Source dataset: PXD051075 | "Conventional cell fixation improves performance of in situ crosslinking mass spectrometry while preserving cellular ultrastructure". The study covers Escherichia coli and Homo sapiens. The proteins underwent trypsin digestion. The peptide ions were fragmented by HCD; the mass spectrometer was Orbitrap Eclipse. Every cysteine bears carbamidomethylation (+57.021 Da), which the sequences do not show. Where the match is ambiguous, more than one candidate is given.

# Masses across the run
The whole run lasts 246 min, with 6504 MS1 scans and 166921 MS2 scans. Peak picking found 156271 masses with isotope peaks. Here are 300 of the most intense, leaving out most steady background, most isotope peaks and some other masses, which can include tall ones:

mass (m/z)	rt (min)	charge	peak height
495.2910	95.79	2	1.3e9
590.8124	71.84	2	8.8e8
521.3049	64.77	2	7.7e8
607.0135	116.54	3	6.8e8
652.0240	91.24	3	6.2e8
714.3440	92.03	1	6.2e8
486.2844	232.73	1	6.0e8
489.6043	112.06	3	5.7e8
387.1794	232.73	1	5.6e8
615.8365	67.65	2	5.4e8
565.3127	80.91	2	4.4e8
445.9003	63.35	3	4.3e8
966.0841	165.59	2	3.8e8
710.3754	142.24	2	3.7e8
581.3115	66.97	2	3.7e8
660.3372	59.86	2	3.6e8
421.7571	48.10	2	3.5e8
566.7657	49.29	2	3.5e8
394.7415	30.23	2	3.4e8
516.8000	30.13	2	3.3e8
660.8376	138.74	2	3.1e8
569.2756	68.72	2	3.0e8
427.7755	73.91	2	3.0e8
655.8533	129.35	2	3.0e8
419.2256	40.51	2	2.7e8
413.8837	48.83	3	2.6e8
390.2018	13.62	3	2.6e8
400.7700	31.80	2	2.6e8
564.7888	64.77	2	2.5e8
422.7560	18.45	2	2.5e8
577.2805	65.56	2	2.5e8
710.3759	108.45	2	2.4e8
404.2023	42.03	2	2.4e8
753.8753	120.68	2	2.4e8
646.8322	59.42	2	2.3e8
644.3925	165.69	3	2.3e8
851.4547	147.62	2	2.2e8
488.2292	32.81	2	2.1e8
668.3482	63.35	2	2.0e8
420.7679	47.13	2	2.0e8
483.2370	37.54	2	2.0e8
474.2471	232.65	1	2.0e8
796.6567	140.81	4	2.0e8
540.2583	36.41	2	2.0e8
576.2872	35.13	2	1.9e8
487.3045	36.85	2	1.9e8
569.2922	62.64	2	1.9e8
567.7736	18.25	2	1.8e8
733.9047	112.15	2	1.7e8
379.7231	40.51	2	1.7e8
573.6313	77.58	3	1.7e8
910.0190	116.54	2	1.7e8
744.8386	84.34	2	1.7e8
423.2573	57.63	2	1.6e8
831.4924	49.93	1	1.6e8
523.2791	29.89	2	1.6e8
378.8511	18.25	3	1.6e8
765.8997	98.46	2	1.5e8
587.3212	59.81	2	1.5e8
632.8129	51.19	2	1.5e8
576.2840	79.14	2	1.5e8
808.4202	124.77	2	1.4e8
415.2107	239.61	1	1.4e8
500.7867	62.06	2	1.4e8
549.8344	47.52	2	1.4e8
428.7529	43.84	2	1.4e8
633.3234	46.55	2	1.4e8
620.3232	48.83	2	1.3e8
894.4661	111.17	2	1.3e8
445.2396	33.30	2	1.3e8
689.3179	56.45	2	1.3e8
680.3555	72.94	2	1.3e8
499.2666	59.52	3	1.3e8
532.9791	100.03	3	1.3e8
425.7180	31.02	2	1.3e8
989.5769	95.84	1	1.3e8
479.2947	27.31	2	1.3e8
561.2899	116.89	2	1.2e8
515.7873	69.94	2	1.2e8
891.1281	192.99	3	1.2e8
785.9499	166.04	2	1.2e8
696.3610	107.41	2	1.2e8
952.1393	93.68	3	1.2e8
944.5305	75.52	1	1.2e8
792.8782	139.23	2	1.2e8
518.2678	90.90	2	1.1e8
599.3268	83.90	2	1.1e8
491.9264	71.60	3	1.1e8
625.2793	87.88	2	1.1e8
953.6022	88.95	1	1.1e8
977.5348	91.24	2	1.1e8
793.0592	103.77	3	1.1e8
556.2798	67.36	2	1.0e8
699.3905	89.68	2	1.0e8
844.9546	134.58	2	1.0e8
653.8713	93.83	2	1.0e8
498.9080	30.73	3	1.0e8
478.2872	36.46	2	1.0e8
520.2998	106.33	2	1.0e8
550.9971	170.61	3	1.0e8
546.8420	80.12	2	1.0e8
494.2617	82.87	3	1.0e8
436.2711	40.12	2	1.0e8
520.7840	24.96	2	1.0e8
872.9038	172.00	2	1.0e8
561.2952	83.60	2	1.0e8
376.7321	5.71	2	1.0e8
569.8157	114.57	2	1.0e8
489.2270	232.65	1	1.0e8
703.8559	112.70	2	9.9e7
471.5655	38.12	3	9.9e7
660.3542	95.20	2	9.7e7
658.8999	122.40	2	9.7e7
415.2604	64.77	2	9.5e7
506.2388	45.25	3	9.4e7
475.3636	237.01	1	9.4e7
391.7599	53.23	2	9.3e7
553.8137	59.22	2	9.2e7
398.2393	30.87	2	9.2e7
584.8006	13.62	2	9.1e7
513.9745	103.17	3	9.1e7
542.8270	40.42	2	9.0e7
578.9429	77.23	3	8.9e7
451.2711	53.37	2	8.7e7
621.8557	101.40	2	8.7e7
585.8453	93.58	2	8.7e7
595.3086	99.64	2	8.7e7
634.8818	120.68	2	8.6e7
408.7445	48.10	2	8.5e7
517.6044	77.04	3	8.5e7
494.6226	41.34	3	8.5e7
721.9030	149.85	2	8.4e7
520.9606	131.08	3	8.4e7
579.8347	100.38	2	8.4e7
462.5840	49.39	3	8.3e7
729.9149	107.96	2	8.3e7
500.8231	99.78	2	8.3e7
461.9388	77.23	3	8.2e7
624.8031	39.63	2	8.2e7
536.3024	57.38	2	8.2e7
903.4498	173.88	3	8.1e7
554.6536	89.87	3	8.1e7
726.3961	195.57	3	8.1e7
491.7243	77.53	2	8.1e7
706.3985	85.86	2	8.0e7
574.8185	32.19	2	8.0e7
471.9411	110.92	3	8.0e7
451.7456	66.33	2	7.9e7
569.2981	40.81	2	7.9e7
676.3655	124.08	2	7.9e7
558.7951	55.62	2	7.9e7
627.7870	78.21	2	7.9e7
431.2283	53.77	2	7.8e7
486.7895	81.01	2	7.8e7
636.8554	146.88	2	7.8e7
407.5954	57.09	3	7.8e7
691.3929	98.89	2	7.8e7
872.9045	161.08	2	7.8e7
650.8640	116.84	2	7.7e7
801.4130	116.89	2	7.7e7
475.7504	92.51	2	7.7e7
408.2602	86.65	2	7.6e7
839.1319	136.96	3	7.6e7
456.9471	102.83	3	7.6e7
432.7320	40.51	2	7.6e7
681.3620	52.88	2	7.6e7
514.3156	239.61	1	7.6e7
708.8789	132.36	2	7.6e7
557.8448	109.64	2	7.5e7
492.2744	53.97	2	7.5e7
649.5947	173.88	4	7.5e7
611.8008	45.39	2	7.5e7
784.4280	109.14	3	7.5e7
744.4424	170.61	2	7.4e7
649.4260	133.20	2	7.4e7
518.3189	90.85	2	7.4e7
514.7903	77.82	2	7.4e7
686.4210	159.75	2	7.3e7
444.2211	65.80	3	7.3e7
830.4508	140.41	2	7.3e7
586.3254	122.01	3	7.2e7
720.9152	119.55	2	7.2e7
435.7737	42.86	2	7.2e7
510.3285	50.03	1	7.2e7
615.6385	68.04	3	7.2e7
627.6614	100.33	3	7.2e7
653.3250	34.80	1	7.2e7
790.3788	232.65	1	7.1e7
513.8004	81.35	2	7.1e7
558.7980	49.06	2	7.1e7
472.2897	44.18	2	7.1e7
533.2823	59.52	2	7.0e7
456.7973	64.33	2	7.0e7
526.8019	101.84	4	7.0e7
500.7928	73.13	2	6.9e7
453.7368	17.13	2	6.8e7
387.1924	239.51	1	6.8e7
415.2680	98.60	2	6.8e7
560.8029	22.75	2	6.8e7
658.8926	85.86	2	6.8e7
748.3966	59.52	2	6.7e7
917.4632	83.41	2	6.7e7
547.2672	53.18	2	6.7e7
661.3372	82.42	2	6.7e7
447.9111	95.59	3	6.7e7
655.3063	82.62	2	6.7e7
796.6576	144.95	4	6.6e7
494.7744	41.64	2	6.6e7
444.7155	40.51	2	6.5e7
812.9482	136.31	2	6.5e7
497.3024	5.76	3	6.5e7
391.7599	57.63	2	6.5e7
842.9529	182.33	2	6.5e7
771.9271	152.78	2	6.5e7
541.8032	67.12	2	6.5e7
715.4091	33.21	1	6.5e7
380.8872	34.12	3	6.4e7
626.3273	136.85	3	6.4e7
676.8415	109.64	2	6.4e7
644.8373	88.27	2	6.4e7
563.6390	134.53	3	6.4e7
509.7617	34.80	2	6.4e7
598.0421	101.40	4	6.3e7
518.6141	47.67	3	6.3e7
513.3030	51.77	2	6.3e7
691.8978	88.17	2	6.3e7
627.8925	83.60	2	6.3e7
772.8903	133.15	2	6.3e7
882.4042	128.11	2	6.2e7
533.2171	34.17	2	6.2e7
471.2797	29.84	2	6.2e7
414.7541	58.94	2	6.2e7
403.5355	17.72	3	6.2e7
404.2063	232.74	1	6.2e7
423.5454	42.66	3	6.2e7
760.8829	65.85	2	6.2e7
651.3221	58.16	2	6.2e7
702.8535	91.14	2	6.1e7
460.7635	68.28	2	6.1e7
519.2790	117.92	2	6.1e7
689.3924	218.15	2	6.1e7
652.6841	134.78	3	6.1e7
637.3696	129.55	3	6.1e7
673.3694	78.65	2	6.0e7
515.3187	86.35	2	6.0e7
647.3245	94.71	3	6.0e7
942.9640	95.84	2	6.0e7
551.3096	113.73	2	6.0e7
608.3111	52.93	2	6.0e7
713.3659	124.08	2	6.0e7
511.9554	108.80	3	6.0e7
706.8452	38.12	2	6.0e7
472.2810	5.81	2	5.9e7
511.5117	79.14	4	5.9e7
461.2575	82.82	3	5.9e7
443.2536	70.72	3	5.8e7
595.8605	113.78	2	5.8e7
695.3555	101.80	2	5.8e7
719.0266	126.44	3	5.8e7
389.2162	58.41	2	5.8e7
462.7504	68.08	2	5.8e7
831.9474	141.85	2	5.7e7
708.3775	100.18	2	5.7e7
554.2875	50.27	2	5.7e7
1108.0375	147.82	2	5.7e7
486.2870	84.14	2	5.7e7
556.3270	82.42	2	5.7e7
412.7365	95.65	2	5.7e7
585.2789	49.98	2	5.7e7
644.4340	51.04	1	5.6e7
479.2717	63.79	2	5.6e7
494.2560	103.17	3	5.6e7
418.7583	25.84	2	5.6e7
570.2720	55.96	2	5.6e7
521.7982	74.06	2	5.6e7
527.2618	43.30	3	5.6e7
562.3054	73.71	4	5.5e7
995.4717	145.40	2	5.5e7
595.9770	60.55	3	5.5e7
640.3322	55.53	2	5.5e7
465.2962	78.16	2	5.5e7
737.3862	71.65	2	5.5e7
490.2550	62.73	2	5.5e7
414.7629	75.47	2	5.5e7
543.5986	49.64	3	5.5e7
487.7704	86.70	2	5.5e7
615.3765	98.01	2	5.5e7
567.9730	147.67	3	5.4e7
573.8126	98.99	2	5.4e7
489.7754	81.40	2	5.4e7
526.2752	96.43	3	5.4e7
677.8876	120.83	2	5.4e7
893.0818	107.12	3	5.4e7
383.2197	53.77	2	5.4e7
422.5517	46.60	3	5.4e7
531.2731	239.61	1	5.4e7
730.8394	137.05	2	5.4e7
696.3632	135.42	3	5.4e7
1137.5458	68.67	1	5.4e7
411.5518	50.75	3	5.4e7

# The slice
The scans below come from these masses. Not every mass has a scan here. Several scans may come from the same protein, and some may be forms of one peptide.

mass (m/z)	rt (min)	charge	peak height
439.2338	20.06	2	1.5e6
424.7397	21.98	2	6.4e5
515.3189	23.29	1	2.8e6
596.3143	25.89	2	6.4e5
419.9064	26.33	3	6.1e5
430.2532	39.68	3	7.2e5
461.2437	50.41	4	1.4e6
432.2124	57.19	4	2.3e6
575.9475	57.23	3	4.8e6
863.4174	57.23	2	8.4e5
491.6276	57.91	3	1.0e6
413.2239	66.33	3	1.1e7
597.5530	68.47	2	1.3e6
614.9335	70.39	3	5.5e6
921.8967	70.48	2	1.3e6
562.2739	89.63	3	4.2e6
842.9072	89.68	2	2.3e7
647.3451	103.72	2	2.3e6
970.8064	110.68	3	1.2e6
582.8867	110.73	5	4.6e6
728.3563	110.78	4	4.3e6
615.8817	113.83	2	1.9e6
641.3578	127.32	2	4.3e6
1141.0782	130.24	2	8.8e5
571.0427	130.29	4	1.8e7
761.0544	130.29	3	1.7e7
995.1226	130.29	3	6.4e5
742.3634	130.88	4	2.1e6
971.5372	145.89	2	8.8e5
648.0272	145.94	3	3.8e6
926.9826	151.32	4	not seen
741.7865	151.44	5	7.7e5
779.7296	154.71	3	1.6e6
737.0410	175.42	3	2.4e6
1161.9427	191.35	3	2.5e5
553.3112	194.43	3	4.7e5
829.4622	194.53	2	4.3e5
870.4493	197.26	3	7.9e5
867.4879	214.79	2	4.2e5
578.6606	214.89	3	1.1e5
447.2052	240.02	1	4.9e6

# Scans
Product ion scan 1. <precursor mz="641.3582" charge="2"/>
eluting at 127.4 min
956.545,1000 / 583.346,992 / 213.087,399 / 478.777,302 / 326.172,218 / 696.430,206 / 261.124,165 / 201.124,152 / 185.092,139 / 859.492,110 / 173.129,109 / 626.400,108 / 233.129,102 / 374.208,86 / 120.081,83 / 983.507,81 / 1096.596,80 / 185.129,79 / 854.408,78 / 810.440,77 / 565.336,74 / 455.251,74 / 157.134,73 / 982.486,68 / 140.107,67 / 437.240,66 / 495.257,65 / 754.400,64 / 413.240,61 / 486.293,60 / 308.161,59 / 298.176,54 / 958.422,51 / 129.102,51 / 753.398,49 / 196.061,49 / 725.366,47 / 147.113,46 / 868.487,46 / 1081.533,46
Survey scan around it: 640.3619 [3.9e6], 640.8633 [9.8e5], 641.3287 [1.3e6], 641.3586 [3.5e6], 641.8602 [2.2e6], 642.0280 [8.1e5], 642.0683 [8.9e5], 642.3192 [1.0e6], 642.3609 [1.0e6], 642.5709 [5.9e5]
Proposed sequence: DPIPYLPPLEK
Probability: 99%
Fragment matches:
  129.102 y1-H2O
  147.113 y1
  185.092 a2
  213.087 b2
  233.129 int(PY-CO)
  261.124 int(PY)
  298.176 a3
  308.161 b3-H2O
  326.172 b3
  374.208 int(IPY)
  437.240 int(PPLE)
  478.777 y8++
  486.293 y4
  565.336 y5-H2O
  583.346 y5
  696.430 y6
  859.492 y7
  956.545 y8

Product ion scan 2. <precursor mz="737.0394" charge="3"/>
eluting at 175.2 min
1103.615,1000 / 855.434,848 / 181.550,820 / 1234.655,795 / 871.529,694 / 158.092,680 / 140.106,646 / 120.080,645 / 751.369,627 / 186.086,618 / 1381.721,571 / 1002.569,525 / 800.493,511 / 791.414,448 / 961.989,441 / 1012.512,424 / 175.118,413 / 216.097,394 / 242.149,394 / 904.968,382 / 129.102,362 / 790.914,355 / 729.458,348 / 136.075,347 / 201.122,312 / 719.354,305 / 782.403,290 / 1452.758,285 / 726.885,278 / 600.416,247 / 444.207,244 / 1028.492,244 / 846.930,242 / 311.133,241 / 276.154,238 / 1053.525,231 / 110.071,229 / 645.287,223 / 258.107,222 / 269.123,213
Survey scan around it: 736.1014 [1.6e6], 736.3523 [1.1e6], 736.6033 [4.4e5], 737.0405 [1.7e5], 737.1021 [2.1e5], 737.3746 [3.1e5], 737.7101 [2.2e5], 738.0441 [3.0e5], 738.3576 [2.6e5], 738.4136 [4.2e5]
Proposed sequence: NATNVEQAFMTMAAEIK[+56.0262]KR
Probability: 65%
Next best: NATNVEQAFMTMAAEIKK[+56.0262]R 25%
These differ only in where the modification sits.
Fragment matches under the best match:
  120.080 Imm-F
  158.092 a2
  175.118 y1
  186.086 b2
  216.097 int(TN)
  258.107 int(EQ)
  269.123 b3-H2O
  444.207 int(TNVE)
  600.416 y4
  726.885 y12++
  729.458 y5
  782.403 y13-NH3++
  790.914 y13++
  791.414 y13++ 13C
  800.493 y6
  855.434 y14++
  871.529 y7
  904.968 y15++
  961.989 y16++
  1002.569 y8
  1012.512 y17++
  1103.615 y9
  1234.655 y10
  1381.721 y11
  1452.758 y12

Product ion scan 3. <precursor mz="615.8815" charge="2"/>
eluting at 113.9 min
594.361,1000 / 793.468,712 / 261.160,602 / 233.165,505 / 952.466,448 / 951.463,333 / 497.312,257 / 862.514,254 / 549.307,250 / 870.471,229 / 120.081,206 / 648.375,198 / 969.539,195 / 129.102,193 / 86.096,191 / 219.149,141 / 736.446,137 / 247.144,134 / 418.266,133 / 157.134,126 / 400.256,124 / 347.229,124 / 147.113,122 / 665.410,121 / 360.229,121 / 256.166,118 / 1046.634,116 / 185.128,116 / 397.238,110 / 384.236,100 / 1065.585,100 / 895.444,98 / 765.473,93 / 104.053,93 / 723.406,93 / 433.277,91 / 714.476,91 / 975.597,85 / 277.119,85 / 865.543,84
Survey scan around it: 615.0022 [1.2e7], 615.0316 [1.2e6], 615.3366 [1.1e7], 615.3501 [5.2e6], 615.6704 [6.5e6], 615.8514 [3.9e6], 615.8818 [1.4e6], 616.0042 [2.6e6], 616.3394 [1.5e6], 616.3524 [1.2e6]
Proposed sequence: ALAIYK[+56.0262]QVLR
Probability: 40%
Next best: something unlisted 60%
Fragment matches:
  86.096 Imm-L/I
  157.134 a2
  185.128 b2
  256.166 b3
  862.514 y6
  975.597 y7
  1046.634 y8

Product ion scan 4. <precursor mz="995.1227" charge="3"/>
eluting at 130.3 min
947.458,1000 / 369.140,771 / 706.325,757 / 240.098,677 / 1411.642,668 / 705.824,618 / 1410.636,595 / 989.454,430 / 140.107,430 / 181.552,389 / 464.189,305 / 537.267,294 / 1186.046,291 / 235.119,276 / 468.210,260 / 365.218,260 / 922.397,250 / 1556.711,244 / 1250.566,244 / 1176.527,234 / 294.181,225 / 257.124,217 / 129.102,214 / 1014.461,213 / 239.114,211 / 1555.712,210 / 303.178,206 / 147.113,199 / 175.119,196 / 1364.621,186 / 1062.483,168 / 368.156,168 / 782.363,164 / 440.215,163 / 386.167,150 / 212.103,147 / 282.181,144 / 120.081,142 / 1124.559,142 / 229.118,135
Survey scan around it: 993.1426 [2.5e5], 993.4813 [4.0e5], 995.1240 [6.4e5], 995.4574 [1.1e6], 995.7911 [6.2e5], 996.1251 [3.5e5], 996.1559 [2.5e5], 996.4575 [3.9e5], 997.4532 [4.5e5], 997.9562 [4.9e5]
Proposed sequence: QQEVETELK[+56.0262]MWDPHNDPNAQGDAFK
Probability: 30%
Next best: something unlisted 70%
Fragment matches:
  120.081 Imm-F
  129.102 y1-H2O
  147.113 y1
  212.103 int(PN)
  229.118 int(EV)
  235.119 int(PH)
  239.114 b2-H2O
  240.098 b2-NH3
  257.124 b2
  294.181 y2
  365.218 y3
  368.156 b3-H2O
  369.140 b3-NH3
  386.167 b3
  464.189 int(DPHN)
  468.210 b4-NH3
  537.267 y5
  705.824 y13++
  706.325 y13++ 13C
  947.458 y9
  989.454 prec-NH3+++
  1062.483 y10
  1176.527 y11
  1410.636 y13
  1411.642 y13 13C
  1555.712 b12-H2O
  1556.711 b12-H2O 13C

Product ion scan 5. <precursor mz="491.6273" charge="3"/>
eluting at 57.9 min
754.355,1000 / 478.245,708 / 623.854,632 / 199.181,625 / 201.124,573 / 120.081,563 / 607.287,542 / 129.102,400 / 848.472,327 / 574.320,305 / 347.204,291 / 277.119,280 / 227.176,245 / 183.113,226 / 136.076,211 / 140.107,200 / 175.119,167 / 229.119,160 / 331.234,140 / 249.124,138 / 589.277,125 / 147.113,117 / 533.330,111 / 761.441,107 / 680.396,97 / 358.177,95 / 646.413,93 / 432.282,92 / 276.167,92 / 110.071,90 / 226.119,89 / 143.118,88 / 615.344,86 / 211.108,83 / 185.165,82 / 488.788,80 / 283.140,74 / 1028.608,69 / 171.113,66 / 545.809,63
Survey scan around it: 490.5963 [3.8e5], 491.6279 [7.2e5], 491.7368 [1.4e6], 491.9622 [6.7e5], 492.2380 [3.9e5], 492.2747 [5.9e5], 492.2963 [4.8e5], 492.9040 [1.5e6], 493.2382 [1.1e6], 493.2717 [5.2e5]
Proposed sequence: LLVGNKSDLTTK[+56.0262]K
Probability: 90%
Fragment matches:
  129.102 y1-H2O
  147.113 y1
  199.181 a2
  227.176 b2
  331.234 y2
  432.282 y3
  488.788 y8++
  533.330 y4
  545.809 y9++
  574.320 y10++
  615.344 y11-NH3++
  623.854 y11++
  646.413 y5
  680.396 y12++
  761.441 y6
  848.472 y7

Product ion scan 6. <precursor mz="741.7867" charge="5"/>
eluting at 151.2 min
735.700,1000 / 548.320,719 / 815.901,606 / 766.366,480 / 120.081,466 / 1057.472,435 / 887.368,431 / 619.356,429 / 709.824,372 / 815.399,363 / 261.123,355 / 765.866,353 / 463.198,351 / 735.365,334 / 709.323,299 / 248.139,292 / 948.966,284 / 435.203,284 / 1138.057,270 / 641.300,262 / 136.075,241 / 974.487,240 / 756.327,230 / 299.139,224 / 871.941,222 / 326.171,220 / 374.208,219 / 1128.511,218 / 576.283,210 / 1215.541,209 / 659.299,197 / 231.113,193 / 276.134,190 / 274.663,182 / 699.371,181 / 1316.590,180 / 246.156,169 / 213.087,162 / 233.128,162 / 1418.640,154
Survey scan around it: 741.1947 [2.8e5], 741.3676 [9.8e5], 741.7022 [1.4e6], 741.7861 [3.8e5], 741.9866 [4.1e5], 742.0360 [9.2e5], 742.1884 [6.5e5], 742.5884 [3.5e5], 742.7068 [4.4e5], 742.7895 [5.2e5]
Proposed sequence: DPIPYLPPLEK[+56.0262]LPHEK[+56.0262]HHNQPYCGIAPYIR
Probability: 30%
Next best: something unlisted 70%
Fragment matches:
  136.075 Imm-Y
  213.087 b2
  274.663 y4++
  326.171 b3
  548.320 y4
  619.356 y5
  699.371 b6

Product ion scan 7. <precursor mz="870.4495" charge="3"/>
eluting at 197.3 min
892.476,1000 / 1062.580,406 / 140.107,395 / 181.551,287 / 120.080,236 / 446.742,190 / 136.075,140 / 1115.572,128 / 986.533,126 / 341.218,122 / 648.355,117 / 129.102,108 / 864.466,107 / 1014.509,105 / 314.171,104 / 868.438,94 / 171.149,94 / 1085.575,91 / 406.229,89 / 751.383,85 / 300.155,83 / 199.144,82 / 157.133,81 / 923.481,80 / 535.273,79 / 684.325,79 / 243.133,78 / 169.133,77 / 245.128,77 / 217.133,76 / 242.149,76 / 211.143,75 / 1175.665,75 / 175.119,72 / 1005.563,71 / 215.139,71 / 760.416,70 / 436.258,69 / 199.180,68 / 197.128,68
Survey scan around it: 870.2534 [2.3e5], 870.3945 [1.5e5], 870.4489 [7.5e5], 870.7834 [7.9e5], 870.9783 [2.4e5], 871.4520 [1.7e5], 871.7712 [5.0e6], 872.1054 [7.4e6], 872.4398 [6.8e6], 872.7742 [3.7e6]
Proposed sequence: VVDNTTAK[+56.0262]EFADSLGIPFLETSAK
Probability: 40%
Next best: something unlisted 60%
Fragment matches:
  120.080 Imm-F
  129.102 y1-H2O
  171.149 a2
  199.144 b2
  211.143 int(IP)
  215.139 int(LE-CO)
  217.133 int(PF-CO)
  243.133 int(LE)
  245.128 int(PF)
  314.171 b3
  406.229 y4
  446.742 y8++
  535.273 y5
  648.355 y6
  684.325 b7-NH3
  868.438 b8-NH3
  892.476 y8
  1005.563 y9
  1014.509 b9
  1062.580 y10
  1175.665 y11

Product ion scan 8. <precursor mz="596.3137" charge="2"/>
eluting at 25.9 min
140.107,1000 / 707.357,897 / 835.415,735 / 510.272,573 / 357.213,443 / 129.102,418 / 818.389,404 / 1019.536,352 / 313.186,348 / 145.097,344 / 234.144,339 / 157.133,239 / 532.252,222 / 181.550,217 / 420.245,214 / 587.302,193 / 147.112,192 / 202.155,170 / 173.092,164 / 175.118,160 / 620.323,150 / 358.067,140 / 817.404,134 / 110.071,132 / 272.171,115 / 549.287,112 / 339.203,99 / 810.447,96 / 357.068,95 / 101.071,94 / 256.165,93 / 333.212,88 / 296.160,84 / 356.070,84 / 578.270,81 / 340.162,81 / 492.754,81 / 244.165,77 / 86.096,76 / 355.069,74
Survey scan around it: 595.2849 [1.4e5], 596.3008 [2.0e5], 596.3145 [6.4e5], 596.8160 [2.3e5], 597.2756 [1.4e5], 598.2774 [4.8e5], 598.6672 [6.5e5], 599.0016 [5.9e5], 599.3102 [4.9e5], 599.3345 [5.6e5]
Proposed sequence: TAK[+56.0262]QSAESVSK
Probability: 90%
Fragment matches:
  101.071 Imm-Q
  129.102 y1-H2O
  145.097 a2
  147.112 y1
  173.092 b2
  234.144 y2
  256.165 int(AK[+56.0262])
  313.186 int(K[+56.0262]Q)
  333.212 y3
  339.203 b3-H2O
  357.213 b3
  420.245 y4
  510.272 y9++
  549.287 y5
  620.323 y6
  707.357 y7
  817.404 y8-H2O
  818.389 y8-NH3
  835.415 y8
  1019.536 y9

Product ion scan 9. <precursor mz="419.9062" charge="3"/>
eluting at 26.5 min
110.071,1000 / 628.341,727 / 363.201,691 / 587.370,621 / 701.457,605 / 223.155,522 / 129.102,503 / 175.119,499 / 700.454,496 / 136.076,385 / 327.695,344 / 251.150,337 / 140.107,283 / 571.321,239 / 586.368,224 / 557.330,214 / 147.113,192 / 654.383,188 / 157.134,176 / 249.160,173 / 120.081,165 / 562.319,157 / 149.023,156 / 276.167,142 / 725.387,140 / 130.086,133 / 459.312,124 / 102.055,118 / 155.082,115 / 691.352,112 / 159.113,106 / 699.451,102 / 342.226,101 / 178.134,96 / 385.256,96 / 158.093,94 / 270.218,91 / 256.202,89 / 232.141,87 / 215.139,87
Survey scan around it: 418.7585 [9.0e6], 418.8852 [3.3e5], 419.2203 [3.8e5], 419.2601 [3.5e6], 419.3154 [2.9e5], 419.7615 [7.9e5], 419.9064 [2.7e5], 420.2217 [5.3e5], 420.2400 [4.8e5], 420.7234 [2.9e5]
Proposed sequence: K[+56.0262]IKEGVEEAAK
Probability: 30%
Next best: KIK[+56.0262]EGVEEAAK 10%; something unlisted 60%
These differ only in where the modification sits.
Fragment matches under the best match:
  102.055 Imm-E
  129.102 y1-H2O
  130.086 y1-NH3
  147.113 y1
  157.134 a1
  270.218 a2
  628.341 y6-H2O

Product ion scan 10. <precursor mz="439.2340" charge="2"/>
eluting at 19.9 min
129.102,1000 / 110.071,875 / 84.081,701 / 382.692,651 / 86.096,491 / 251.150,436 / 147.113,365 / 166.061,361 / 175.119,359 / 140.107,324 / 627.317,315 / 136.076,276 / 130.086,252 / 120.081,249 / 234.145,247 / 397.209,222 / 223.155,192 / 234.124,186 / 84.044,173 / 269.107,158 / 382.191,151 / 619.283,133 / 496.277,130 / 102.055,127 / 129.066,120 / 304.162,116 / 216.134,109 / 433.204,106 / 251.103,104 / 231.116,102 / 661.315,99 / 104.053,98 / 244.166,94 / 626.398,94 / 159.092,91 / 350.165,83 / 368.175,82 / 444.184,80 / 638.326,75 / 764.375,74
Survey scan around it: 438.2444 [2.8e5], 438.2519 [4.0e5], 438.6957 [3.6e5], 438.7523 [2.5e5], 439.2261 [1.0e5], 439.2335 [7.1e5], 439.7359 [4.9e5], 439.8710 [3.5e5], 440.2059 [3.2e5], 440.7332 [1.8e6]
Proposed sequence: IHMVYSK
Probability: 99%
Fragment matches:
  84.081 Imm-K-NH3
  86.096 Imm-L/I
  104.053 Imm-M
  110.071 Imm-H
  129.102 y1-H2O
  130.086 y1-NH3
  136.076 Imm-Y
  147.113 y1
  216.134 y2-H2O
  223.155 a2
  231.116 int(MV)
  234.145 y2
  251.103 int(YS)
  251.150 b2
  269.107 int(HM)
  368.175 int(HMV)
  382.191 b3
  382.692 y6++
  397.209 y3
  496.277 y4
  627.317 y5
  764.375 y6

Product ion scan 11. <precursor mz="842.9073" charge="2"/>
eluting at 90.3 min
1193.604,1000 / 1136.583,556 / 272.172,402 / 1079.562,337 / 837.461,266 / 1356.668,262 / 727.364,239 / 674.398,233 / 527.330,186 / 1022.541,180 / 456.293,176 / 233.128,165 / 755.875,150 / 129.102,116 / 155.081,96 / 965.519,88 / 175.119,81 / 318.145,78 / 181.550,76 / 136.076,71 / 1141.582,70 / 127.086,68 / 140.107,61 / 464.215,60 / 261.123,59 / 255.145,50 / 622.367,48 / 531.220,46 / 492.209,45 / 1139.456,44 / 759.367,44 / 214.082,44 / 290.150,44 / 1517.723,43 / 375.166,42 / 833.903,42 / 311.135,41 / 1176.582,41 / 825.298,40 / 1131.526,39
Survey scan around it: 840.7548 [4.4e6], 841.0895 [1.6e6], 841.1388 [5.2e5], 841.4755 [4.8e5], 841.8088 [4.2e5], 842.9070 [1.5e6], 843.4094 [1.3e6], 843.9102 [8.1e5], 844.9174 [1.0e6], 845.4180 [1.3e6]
Proposed sequence: SSGPYGGGGQYFAK[+56.0262]PR
Probability: 90%
Fragment matches:
  127.086 int(GP-CO)
  136.076 Imm-Y
  155.081 int(GP)
  175.119 y1
  214.082 b3-H2O
  233.128 int(PY-CO)
  255.145 y2-NH3
  261.123 int(PY)
  272.172 y2
  311.135 b4-H2O
  318.145 int(GPY)
  375.166 int(GPYG)
  456.293 y3
  464.215 a5
  492.209 b5
  527.330 y4
  531.220 b6-H2O
  674.398 y5
  727.364 y13++
  755.875 y14++
  833.903 prec-H2O++
  837.461 y6
  965.519 y7
  1022.541 y8
  1079.562 y9
  1136.583 y10
  1176.582 y11-NH3
  1193.604 y11
  1356.668 y12

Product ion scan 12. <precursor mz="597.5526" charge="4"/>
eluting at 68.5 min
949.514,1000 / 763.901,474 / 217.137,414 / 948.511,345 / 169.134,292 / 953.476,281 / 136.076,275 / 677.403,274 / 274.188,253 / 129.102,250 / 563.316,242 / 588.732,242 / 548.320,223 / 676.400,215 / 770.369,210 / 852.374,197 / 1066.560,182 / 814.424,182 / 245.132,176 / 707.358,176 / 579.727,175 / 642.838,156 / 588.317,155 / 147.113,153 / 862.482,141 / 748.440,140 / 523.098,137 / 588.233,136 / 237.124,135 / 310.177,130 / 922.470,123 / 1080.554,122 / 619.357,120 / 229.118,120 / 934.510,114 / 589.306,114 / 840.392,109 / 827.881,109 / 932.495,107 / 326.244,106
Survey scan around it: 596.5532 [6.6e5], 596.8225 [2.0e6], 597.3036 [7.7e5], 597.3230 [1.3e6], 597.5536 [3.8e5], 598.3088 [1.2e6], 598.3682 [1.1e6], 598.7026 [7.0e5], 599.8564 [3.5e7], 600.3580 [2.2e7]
Proposed sequence: LPHEK[+56.0262]HHNQPYCGIAPYIR isolated at M+1
Probability: 40%
Next best: something unlisted 60%
Fragment matches:
  136.076 Imm-Y
  548.320 y4
  619.357 y5
  827.881 b13++

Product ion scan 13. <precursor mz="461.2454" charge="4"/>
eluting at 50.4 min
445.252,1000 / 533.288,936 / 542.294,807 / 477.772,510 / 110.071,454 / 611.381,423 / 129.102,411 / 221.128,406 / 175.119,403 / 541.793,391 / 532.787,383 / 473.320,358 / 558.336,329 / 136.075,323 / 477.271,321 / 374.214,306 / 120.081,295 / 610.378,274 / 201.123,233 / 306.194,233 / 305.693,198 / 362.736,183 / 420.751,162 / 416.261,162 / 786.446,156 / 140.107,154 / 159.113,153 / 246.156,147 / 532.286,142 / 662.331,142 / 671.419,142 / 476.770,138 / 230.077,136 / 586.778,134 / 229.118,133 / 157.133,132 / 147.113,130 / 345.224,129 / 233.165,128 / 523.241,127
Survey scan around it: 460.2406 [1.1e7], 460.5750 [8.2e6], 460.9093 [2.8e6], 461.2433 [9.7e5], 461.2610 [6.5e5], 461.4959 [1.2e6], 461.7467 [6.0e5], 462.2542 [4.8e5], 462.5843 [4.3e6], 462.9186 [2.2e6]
Proposed sequence: EPQGALERPPVDHGLAR
Probability: 50%
Next best: something unlisted 50%
Fragment matches:
  110.071 Imm-H
  175.119 y1
  246.156 y2
  416.261 y4
Further peaks fit a co-eluting peptide: TFHHVYSGKDLIAQAR (4+), giving y3 374.214, y4 445.252, b4 523.241, y5 558.336, y6 671.419, y7 786.446

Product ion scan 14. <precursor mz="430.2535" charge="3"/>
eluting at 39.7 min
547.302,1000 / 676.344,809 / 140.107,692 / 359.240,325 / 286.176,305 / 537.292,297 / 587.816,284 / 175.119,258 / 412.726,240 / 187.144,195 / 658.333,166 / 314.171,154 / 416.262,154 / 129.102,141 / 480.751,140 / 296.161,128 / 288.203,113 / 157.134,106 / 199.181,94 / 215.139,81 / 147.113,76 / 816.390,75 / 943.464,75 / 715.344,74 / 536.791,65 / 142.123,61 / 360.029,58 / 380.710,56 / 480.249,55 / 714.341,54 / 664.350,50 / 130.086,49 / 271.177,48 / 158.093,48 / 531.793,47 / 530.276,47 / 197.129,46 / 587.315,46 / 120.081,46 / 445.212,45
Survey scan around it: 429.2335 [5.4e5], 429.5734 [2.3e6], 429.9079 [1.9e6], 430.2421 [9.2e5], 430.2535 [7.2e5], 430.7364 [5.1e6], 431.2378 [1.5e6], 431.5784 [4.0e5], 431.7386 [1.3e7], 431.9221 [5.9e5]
Against scan 5, this peptide measures about 184.12 Da lighter. Shared peaks include scan 5's y1. Moved by the same mass, divided by the ion's charge: scan 5's y7 to 664.350 (y6 here), y11++ to 531.793 (y10++ here).
Proposed sequence: LLVGNKSDLTTK
Probability: 90%
Fragment matches:
  129.102 y1-H2O
  130.086 y1-NH3
  147.113 y1
  199.181 a2
  531.793 y10++
  664.350 y6

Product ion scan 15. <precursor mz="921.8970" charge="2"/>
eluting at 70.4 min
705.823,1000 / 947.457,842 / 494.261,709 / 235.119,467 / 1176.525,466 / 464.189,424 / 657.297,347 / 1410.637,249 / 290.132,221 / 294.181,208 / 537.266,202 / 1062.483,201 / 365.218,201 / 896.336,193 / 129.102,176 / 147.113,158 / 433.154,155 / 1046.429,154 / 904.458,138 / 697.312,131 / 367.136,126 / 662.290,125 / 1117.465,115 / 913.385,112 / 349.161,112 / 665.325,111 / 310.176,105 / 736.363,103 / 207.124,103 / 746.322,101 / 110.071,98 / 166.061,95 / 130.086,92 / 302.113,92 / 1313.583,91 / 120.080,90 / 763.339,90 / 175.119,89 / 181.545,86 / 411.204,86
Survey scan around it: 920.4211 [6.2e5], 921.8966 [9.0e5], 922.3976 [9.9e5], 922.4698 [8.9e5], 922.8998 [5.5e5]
Proposed sequence: MWDPHNDPNAQGDAFK
Probability: 99%
Fragment matches:
  110.071 Imm-H
  120.080 Imm-F
  129.102 y1-H2O
  130.086 y1-NH3
  147.113 y1
  207.124 int(PH-CO)
  235.119 int(PH)
  290.132 a2
  294.181 y2
  302.113 int(WD)
  349.161 int(PHN)
  365.218 y3
  367.136 int(HND)
  433.154 b3
  464.189 int(DPHN)
  537.266 y5
  657.297 y12++
  665.325 y6
  697.312 y13-NH3++
  705.823 y13++
  736.363 y7
  763.339 y14++
  896.336 b7
  913.385 prec-NH3++
  947.457 y9
  1062.483 y10
  1176.525 y11
  1313.583 y12
  1410.637 y13

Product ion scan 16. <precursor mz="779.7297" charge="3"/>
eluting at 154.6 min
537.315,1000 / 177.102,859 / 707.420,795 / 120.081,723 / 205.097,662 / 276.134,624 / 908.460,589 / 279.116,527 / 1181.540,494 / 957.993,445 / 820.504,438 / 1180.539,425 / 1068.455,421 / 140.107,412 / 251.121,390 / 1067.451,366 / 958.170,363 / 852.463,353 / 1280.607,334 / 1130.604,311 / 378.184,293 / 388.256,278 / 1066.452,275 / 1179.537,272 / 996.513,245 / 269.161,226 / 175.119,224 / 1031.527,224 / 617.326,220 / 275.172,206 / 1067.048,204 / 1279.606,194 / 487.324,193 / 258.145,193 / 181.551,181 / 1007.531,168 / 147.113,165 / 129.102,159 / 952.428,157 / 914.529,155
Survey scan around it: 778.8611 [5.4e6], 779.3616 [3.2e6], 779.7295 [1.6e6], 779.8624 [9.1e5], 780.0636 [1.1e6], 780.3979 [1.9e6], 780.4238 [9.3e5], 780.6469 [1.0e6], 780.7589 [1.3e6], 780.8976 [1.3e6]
Proposed sequence: GFAFVTFDDHDSVDK[+56.0262]IVIQK
Probability: 30%
Next best: something unlisted 70%
Fragment matches:
  120.081 Imm-F
  129.102 y1-H2O
  147.113 y1
  177.102 a2
  205.097 b2
  258.145 y2-NH3
  275.172 y2
  276.134 b3
  388.256 y3
  487.324 y4
  908.460 y15++
  957.993 y16++
  1031.527 y17++
  1067.048 y18++

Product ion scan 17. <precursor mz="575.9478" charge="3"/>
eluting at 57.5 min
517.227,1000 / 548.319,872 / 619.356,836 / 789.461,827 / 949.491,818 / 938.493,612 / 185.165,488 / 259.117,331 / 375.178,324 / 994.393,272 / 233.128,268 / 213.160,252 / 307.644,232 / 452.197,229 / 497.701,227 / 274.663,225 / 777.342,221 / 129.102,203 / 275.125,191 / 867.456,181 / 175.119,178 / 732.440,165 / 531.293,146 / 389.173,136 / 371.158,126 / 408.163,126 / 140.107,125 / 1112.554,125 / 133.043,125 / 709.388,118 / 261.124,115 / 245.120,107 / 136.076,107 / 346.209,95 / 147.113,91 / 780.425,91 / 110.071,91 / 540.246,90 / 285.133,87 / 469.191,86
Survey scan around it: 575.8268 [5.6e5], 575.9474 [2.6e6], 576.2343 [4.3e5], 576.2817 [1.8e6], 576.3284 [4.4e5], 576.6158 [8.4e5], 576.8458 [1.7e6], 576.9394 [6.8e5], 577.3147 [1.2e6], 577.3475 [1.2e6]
Proposed sequence: HHNQPYCGIAPYIR
Probability: 99%
Fragment matches:
  110.071 Imm-H
  133.043 Imm-C(cam)
  136.076 Imm-Y
  175.119 y1
  233.128 int(PY-CO)
  259.117 b4++
  261.124 int(PY)
  274.663 y4++
  275.125 b2
  307.644 b5++
  371.158 b3-H2O
  469.191 b7++
  497.701 b8++
  517.227 b4
  531.293 y4-NH3
  548.319 y4
  619.356 y5
  732.440 y6
  777.342 b6
  789.461 y7
  949.491 y8
  994.393 b8
  1112.554 y9
Further peaks fit a co-eluting peptide: LVASAYSIAQK (2+), giving y1 147.113, b2 213.160, y3 346.209, y6 709.388, y7 780.425, y8 867.456, y9 938.493

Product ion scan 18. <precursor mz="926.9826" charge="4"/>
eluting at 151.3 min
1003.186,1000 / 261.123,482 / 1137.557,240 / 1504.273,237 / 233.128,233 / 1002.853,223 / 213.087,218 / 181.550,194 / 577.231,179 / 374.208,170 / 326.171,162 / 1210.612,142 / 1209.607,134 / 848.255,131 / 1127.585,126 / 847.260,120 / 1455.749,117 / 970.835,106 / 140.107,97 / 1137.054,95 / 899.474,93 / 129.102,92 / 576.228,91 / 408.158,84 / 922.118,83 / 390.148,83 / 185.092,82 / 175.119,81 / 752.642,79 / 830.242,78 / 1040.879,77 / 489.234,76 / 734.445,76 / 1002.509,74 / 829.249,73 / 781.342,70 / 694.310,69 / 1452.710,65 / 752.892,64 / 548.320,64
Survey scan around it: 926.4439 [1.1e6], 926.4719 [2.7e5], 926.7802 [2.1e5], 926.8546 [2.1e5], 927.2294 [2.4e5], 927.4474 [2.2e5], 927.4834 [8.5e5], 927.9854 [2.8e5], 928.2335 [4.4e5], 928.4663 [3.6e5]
Proposed sequence: DPIPYLPPLEK[+56.0262]LPHEK[+56.0262]HHNQPYCGIAPYIR
Probability: 35%
Next best: something unlisted 65%
Fragment matches:
  175.119 y1
  185.092 a2
  213.087 b2
  326.171 b3
  548.320 y4
  1002.853 y24+++
  1137.054 y18++
  1137.557 y18++ 13C
  1209.607 y10
  1210.612 y10 13C

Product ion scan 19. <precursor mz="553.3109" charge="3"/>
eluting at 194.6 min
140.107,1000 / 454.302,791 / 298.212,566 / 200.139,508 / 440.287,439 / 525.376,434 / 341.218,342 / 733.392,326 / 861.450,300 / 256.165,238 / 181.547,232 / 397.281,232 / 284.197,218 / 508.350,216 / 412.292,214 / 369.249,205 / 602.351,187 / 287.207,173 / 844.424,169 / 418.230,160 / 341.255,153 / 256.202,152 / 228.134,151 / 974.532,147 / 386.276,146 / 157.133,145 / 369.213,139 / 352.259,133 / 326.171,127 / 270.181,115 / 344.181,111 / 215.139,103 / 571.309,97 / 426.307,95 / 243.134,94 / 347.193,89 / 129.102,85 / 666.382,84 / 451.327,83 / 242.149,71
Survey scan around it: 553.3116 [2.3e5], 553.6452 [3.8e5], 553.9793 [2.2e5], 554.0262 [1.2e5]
Proposed sequence: NILETLLQMK[+56.0262]AAEK
Probability: 90%
Fragment matches:
  129.102 y1-H2O
  200.139 a2
  228.134 b2
  326.171 int(LET-H2O)
  341.218 b3
  344.181 int(LET)
  347.193 y3
  418.230 y4
  571.309 b5
  602.351 y5
  666.382 b6-H2O
  733.392 y6
  844.424 y7-NH3
  861.450 y7
  974.532 y8

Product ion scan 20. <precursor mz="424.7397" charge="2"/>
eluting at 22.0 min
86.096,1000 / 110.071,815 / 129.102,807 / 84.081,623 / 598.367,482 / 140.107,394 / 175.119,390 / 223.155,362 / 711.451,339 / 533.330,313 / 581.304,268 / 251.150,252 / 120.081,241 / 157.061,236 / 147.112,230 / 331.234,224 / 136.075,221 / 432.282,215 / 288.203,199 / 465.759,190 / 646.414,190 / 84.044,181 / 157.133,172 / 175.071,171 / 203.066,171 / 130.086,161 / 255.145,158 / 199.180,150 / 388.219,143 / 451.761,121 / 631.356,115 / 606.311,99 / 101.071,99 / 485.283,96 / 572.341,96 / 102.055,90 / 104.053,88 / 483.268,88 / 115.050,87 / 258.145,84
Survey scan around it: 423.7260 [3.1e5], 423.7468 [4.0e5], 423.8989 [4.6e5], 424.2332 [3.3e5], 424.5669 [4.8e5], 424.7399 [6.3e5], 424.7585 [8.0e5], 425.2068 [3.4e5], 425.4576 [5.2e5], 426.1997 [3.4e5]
Against scan 5, the neutral mass is about 624.40 Da lighter. Recurring here: that scan's y1, y2, y3, y4 and y5.
Proposed sequence: SDLTTK[+56.0262]K
Probability: 90%
Fragment matches:
  84.081 Imm-K-NH3
  86.096 Imm-L/I
  129.102 y1-H2O
  130.086 y1-NH3
  147.112 y1
  175.071 a2
  203.066 b2
  331.234 y2
  432.282 y3
  533.330 y4
  646.414 y5

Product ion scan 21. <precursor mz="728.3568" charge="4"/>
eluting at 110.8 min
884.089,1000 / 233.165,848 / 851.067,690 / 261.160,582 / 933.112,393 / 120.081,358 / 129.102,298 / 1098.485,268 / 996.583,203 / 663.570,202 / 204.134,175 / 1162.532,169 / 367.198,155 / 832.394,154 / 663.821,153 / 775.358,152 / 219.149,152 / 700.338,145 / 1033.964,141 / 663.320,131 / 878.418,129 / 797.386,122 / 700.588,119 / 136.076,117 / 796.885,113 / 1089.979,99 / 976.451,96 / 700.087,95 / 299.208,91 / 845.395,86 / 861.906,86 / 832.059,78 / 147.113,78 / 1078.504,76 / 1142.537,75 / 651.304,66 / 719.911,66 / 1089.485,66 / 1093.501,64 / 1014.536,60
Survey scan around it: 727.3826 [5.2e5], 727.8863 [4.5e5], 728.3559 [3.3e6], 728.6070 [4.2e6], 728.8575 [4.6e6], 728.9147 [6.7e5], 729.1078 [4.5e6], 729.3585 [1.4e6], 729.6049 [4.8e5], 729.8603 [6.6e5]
Proposed sequence: IFVGGIKEDTEEHHLRDYFEQYGK
Probability: 99%
Fragment matches:
  120.081 Imm-F
  129.102 y1-H2O
  136.076 Imm-Y
  147.113 y1
  204.134 y2
  233.165 a2
  261.160 b2
  299.208 int(GIK)
  367.198 y3
  651.304 y15+++
  663.320 y22++++
  663.570 y22++++ 13C
  663.821 y22++++ 13C2
  700.087 y23++++
  700.338 y23++++ 13C
  700.588 y23++++ 13C2
  775.358 y18+++
  796.885 b14++
  797.386 b14++ 13C
  832.059 y20+++
  832.394 y20+++ 13C
  851.067 y21+++
  884.089 y22+++
  933.112 y23+++
  976.451 y15++
  1033.964 y16++
  1089.485 y17-H2O++
  1089.979 y17-NH3++
  1098.485 y17++
  1162.532 y18++

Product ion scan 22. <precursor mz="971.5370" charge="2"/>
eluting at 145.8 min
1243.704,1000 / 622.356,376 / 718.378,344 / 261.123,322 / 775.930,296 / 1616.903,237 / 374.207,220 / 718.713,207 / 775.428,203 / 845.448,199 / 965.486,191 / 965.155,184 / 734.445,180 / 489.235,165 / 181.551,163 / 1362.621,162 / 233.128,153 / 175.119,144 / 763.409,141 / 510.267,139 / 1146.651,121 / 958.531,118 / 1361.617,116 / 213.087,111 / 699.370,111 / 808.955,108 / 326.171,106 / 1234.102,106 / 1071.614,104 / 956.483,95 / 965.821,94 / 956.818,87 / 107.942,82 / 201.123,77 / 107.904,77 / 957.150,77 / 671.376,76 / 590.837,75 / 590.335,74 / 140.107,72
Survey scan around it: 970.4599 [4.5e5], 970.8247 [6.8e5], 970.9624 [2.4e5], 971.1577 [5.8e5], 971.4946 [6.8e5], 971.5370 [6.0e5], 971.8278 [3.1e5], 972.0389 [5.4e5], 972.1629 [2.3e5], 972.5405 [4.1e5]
Proposed sequence: DPIPYLPPLEK[+56.0262]LPHEK
Probability: 35%
Next best: something unlisted 65%
Fragment matches:
  213.087 b2
  326.171 b3
  374.207 int(IPY)
  510.267 y4
  622.356 y10++
  671.376 a6
  699.370 b6
  734.445 int(PPLEK[+56.0262]L)
  808.955 y13++
  1146.651 y9
  1243.704 y10
  1616.903 y13

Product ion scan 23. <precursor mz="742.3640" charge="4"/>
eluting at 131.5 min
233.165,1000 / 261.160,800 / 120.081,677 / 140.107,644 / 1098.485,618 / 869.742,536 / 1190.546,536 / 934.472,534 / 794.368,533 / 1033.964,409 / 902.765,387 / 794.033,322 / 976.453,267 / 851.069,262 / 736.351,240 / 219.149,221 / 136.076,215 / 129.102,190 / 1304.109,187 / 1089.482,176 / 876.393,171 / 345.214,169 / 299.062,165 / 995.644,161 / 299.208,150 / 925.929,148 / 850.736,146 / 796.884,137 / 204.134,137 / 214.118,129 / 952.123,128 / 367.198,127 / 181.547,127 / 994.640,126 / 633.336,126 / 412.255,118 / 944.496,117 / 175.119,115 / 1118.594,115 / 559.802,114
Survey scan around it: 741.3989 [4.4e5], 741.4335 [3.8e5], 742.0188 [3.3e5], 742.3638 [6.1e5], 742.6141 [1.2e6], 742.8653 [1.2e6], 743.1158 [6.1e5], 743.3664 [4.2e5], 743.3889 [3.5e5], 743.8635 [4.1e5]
Proposed sequence: IFVGGIK[+56.0262]EDTEEHHLRDYFEQYGK
Probability: 40%
Next best: something unlisted 60%
Fragment matches:
  120.081 Imm-F
  129.102 y1-H2O
  136.076 Imm-Y
  204.134 y2
  214.118 int(VGG)
  233.165 a2
  261.160 b2
  367.198 y3
  412.255 int(GGIK[+56.0262])
  794.033 y18+++
  794.368 y18+++ 13C
  796.884 y12++
  850.736 y20+++
  851.069 y20+++ 13C
  869.742 y21+++
  902.765 y22+++
  925.929 y14++
  976.453 y15++
  1033.964 y16++
  1089.482 y17-H2O++
  1098.485 y17++
  1190.546 y18++
  1304.109 y21++

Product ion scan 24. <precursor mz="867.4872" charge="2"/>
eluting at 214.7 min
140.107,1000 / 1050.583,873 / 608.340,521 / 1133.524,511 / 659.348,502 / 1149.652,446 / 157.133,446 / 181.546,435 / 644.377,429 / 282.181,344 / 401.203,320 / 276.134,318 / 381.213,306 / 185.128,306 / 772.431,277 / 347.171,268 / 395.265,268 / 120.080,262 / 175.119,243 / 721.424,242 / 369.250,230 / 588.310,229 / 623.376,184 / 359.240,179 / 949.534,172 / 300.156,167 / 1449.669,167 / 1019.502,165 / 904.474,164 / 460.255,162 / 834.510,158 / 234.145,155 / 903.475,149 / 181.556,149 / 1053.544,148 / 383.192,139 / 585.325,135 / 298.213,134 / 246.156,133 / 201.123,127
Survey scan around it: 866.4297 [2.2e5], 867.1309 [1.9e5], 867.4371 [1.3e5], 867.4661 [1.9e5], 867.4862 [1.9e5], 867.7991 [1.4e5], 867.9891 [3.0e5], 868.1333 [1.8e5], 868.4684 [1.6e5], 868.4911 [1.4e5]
Proposed sequence: ALTDK[+56.0262]VTDLLGGLFSK
Probability: 90%
Fragment matches:
  120.080 Imm-F
  157.133 a2
  185.128 b2
  234.145 y2
  381.213 y3
  383.192 b4-H2O
  401.203 b4
  585.325 b5
  608.340 y6
  721.424 y7
  834.510 y8
  949.534 y9
  1050.583 y10
  1149.652 y11

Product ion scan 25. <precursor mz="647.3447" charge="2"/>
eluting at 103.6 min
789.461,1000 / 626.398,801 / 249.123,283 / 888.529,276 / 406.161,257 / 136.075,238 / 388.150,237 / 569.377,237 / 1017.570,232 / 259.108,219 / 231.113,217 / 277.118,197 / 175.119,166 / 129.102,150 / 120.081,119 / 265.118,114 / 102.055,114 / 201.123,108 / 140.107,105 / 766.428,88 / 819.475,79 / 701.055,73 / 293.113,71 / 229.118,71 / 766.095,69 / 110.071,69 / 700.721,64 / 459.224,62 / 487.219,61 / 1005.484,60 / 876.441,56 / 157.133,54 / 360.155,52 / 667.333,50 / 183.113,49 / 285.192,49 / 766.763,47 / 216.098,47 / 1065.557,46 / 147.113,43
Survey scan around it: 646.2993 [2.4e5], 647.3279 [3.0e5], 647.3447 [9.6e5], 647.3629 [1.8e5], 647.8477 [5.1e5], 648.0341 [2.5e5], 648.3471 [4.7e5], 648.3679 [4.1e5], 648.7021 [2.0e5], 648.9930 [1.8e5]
Proposed sequence: EFEVYGPIK[+56.0262]R
Probability: 90%
Fragment matches:
  102.055 a1
  120.081 Imm-F
  136.075 Imm-Y
  175.119 y1
  201.123 int(EV-CO)
  229.118 int(EV)
  249.123 a2
  259.108 b2-H2O
  277.118 b2
  388.150 b3-H2O
  406.161 b3
  487.219 b4-H2O
  569.377 y4
  626.398 y5
  789.461 y6
  888.529 y7
  1017.570 y8

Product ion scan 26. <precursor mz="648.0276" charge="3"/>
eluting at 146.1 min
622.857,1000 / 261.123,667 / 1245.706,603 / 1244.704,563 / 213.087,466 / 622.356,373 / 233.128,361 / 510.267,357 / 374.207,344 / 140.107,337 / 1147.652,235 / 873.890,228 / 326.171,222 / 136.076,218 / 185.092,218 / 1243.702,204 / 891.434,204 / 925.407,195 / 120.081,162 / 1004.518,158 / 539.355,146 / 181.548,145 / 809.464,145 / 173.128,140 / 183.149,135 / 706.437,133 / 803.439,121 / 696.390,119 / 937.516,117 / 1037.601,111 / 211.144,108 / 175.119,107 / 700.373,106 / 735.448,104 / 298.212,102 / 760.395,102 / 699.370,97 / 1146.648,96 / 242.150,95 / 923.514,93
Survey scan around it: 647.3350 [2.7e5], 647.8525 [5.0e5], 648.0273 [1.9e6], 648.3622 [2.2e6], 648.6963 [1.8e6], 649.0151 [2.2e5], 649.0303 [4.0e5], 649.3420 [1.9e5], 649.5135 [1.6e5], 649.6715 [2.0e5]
Proposed sequence: DPIPYLPPLEK[+56.0262]LPHEK
Probability: 40%
Next best: something unlisted 60%
Fragment matches:
  136.076 Imm-Y
  185.092 a2
  213.087 b2
  326.171 b3
  374.207 int(IPY)
  510.267 y4
  622.356 y10++
  699.370 b6
  1146.648 y9
  1243.702 y10

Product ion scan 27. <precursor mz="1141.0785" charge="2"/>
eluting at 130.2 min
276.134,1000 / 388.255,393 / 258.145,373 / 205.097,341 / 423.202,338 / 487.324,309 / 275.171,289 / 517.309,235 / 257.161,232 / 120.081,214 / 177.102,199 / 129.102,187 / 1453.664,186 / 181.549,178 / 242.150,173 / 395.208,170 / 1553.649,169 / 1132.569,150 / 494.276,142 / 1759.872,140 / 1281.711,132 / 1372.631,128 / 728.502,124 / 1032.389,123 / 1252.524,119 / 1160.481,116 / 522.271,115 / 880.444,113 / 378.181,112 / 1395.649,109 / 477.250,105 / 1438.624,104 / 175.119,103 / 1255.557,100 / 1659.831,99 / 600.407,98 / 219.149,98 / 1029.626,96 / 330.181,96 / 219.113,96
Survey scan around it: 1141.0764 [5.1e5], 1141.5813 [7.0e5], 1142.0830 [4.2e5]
Proposed sequence: GFAFVTFDDHDSVDKIVIQK
Probability: 99%
Fragment matches:
  120.081 Imm-F
  129.102 y1-H2O
  177.102 a2
  205.097 b2
  219.113 int(FA)
  242.150 int(IQ)
  257.161 y2-H2O
  258.145 y2-NH3
  275.171 y2
  276.134 b3
  388.255 y3
  395.208 a4
  423.202 b4
  487.324 y4
  494.276 a5
  522.271 b5
  600.407 y5
  728.502 y6
  880.444 y15++
  1029.626 y9
  1132.569 prec-NH3++
  1252.524 b11
  1281.711 y11
  1438.624 b13
  1553.649 b14
  1759.872 y15

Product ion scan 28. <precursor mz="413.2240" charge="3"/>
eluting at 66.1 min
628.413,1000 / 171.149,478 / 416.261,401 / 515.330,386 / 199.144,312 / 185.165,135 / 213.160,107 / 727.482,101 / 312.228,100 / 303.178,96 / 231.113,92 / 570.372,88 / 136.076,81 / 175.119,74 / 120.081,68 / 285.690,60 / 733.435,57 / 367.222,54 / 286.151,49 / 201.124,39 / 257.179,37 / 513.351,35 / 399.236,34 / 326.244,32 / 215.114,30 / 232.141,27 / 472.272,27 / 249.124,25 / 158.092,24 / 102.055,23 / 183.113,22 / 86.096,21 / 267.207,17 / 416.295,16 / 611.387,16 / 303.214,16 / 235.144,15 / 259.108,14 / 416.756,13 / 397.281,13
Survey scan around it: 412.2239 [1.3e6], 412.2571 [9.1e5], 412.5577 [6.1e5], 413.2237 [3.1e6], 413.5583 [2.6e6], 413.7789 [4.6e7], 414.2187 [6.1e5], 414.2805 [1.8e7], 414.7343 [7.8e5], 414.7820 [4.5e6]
Relative to scan 25, this peptide measures about 56.02 Da lighter. Shared peaks include that scan's y1. Shifted by that mass: scan 25's y4 to 513.351, y5 to 570.372, y6 to 733.435.
Proposed sequence: EFEVYGPIKR
Probability: 99%
Fragment matches:
  86.096 Imm-L/I
  102.055 a1
  120.081 Imm-F
  136.076 Imm-Y
  158.092 y1-NH3
  175.119 y1
  249.124 a2
  257.179 y4++
  259.108 b2-H2O
  285.690 y5++
  303.214 y2
  367.222 y6++
  416.295 y3
  416.756 y7++
  472.272 y8-H2O++
  513.351 y4
  570.372 y5
  733.435 y6
Further peaks fit a co-eluting peptide: VVLVLAGR (2+), giving b2 199.144, y2 232.141, y3 303.178, b3 312.228, y4 416.261, y5 515.330, y6 628.413, y7 727.482

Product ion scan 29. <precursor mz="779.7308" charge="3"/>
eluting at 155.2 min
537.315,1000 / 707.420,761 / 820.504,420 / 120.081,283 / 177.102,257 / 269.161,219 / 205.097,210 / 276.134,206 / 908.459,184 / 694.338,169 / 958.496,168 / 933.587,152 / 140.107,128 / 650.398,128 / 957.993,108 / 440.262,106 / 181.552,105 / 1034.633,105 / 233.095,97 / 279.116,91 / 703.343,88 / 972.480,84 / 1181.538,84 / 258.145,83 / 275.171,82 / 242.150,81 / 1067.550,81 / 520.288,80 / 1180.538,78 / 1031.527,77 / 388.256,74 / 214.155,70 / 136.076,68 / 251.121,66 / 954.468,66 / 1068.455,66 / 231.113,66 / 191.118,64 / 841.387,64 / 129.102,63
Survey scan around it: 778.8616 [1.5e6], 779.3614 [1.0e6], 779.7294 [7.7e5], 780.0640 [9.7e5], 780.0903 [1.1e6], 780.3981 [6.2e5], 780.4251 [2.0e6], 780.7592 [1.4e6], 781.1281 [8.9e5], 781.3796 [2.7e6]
Proposed sequence: GFAFVTFDDHDSVDK[+56.0262]IVIQK
Probability: 30%
Next best: something unlisted 70%
Fragment matches:
  120.081 Imm-F
  129.102 y1-H2O
  177.102 a2
  205.097 b2
  258.145 y2-NH3
  275.171 y2
  276.134 b3
  388.256 y3
  908.459 y15++
  957.993 y16++
  958.496 y16++ 13C
  1031.527 y17++

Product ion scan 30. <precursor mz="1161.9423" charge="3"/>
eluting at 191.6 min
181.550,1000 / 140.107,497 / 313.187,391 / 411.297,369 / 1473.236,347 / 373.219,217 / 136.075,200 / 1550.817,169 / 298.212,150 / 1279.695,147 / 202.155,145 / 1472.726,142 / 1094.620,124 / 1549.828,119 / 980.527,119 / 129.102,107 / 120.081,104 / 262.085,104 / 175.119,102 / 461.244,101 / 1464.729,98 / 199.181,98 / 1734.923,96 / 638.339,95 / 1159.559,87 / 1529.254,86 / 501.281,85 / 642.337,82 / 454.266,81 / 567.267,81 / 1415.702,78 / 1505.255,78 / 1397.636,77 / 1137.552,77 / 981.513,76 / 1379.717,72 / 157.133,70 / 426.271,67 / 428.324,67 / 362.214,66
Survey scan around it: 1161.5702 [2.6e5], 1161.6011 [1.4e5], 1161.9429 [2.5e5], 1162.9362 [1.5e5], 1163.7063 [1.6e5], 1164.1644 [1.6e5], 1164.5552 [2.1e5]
Proposed sequence: ILK[+56.0262]QPSTQSDTYSMLALGNVWLQTLHQPTR isolated at M+1
Probability: 35%
Next best: something unlisted 65%
Fragment matches:
  136.075 Imm-Y
  175.119 y1
  199.181 a2
  298.212 int(LAL)
  373.219 y3
  411.297 b3
  426.271 int(LK[+56.0262]Q)
  501.281 y4
  638.339 y5
  980.527 y8
  1279.695 y10
  1415.702 y25-NH3++
  1472.726 y26++
  1473.236 y26++ 13C
  1549.828 y13

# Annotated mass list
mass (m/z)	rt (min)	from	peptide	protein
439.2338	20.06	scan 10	IHMVYSK	SNRNP70
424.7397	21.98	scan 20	SDLTTK[+56.0262]K	RAB1B (or a close relative)
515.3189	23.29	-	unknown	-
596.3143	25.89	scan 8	TAK[+56.0262]QSAESVSK	TIMM44
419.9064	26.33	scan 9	K[+56.0262]IKEGVEEAAK (only a guess)	TIMM44, if the peptide is right
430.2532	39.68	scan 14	LLVGNKSDLTTK	RAB1B (or a close relative)
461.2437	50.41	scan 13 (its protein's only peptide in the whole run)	EPQGALERPPVDHGLAR (only a guess)	DHTKD1, if the peptide is right (rests on one peptide)
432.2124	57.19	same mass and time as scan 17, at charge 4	HHNQPYCGIAPYIR	SNRNP70
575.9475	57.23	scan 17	HHNQPYCGIAPYIR	SNRNP70
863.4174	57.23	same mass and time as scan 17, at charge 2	HHNQPYCGIAPYIR	SNRNP70
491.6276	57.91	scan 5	LLVGNKSDLTTK[+56.0262]K	RAB1B (or a close relative)
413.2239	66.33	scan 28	EFEVYGPIKR	SNRNP70
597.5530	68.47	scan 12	LPHEK[+56.0262]HHNQPYCGIAPYIR isolated at M+1 (only a guess)	SNRNP70, if the peptide is right
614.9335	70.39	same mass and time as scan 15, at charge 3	MWDPHNDPNAQGDAFK	SNRNP70
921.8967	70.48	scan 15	MWDPHNDPNAQGDAFK	SNRNP70
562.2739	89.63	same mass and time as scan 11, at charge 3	SSGPYGGGGQYFAK[+56.0262]PR	HNRNPA1
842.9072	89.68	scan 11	SSGPYGGGGQYFAK[+56.0262]PR	HNRNPA1
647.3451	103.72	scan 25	EFEVYGPIK[+56.0262]R	SNRNP70
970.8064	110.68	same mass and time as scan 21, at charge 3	IFVGGIKEDTEEHHLRDYFEQYGK	HNRNPA1 (or a close relative)
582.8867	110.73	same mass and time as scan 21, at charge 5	IFVGGIKEDTEEHHLRDYFEQYGK	HNRNPA1 (or a close relative)
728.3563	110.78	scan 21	IFVGGIKEDTEEHHLRDYFEQYGK	HNRNPA1 (or a close relative)
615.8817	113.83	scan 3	ALAIYK[+56.0262]QVLR (only a guess)	CTR9, if the peptide is right
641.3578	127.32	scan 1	DPIPYLPPLEK	SNRNP70
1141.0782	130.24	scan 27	GFAFVTFDDHDSVDKIVIQK	HNRNPA1 (or a close relative)
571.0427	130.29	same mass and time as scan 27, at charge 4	GFAFVTFDDHDSVDKIVIQK	HNRNPA1 (or a close relative)
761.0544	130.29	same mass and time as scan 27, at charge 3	GFAFVTFDDHDSVDKIVIQK	HNRNPA1 (or a close relative)
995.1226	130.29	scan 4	QQEVETELK[+56.0262]MWDPHNDPNAQGDAFK (only a guess)	SNRNP70, if the peptide is right
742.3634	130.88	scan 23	IFVGGIK[+56.0262]EDTEEHHLRDYFEQYGK (only a guess)	HNRNPA1 (or a close relative), if the peptide is right
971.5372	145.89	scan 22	DPIPYLPPLEK[+56.0262]LPHEK (only a guess)	SNRNP70, if the peptide is right
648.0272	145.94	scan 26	DPIPYLPPLEK[+56.0262]LPHEK (only a guess)	SNRNP70, if the peptide is right
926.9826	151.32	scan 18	DPIPYLPPLEK[+56.0262]LPHEK[+56.0262]HHNQPYCGIAPYIR (only a guess)	SNRNP70, if the peptide is right
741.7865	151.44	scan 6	DPIPYLPPLEK[+56.0262]LPHEK[+56.0262]HHNQPYCGIAPYIR (only a guess)	SNRNP70, if the peptide is right
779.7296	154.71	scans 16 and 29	GFAFVTFDDHDSVDK[+56.0262]IVIQK (only a guess)	HNRNPA1 (or a close relative), if the peptide is right
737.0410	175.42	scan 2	NATNVEQAFMTMAAEIK[+56.0262]KR (site uncertain)	RAB1B
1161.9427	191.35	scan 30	ILK[+56.0262]QPSTQSDTYSMLALGNVWLQTLHQPTR isolated at M+1 (only a guess)	CTR9, if the peptide is right
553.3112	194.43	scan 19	NILETLLQMK[+56.0262]AAEK	MRPS35
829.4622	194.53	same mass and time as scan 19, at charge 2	NILETLLQMK[+56.0262]AAEK	MRPS35
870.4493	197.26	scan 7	VVDNTTAK[+56.0262]EFADSLGIPFLETSAK (only a guess)	RAB1B (or a close relative), if the peptide is right
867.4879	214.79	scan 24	ALTDK[+56.0262]VTDLLGGLFSK	TIMM44
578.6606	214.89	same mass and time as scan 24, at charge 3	ALTDK[+56.0262]VTDLLGGLFSK	TIMM44
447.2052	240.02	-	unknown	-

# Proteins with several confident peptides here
- Scans 1, 10, 15, 17, 25 and 28: 5 peptides of U1 small nuclear ribonucleoprotein 70 kDa (SNRNP70, P08621). These scans cover residues 17-27, 33-46, 88-103 and 122-138 of its 437 residues. Scans 4, 6, 12, 18, 22 and 26 may belong here too.
- Scans 2, 5, 14 and 20: 4 peptides of Ras-related protein Rab-1B (RAB1B, Q9H0U4). These scans cover residues 117-129 and 154-172 of its 201 residues. 3 of the peptides could also come from a close relative. Scan 7 may belong here too.
- Scans 8 and 24: 2 peptides of Mitochondrial import inner membrane translocase subunit TIM44 (TIMM44, O43615). These scans cover residues 155-165 and 278-293 of its 452 residues. Scan 9 may belong here too.
- Scans 11, 21 and 27: 3 peptides of Heterogeneous nuclear ribonucleoprotein A1 (HNRNPA1, P09651). These scans cover residues 107-130, 147-166 and 337-352 of its 372 residues. 2 of the peptides could also come from a close relative. Scans 16, 23 and 29 may belong here too.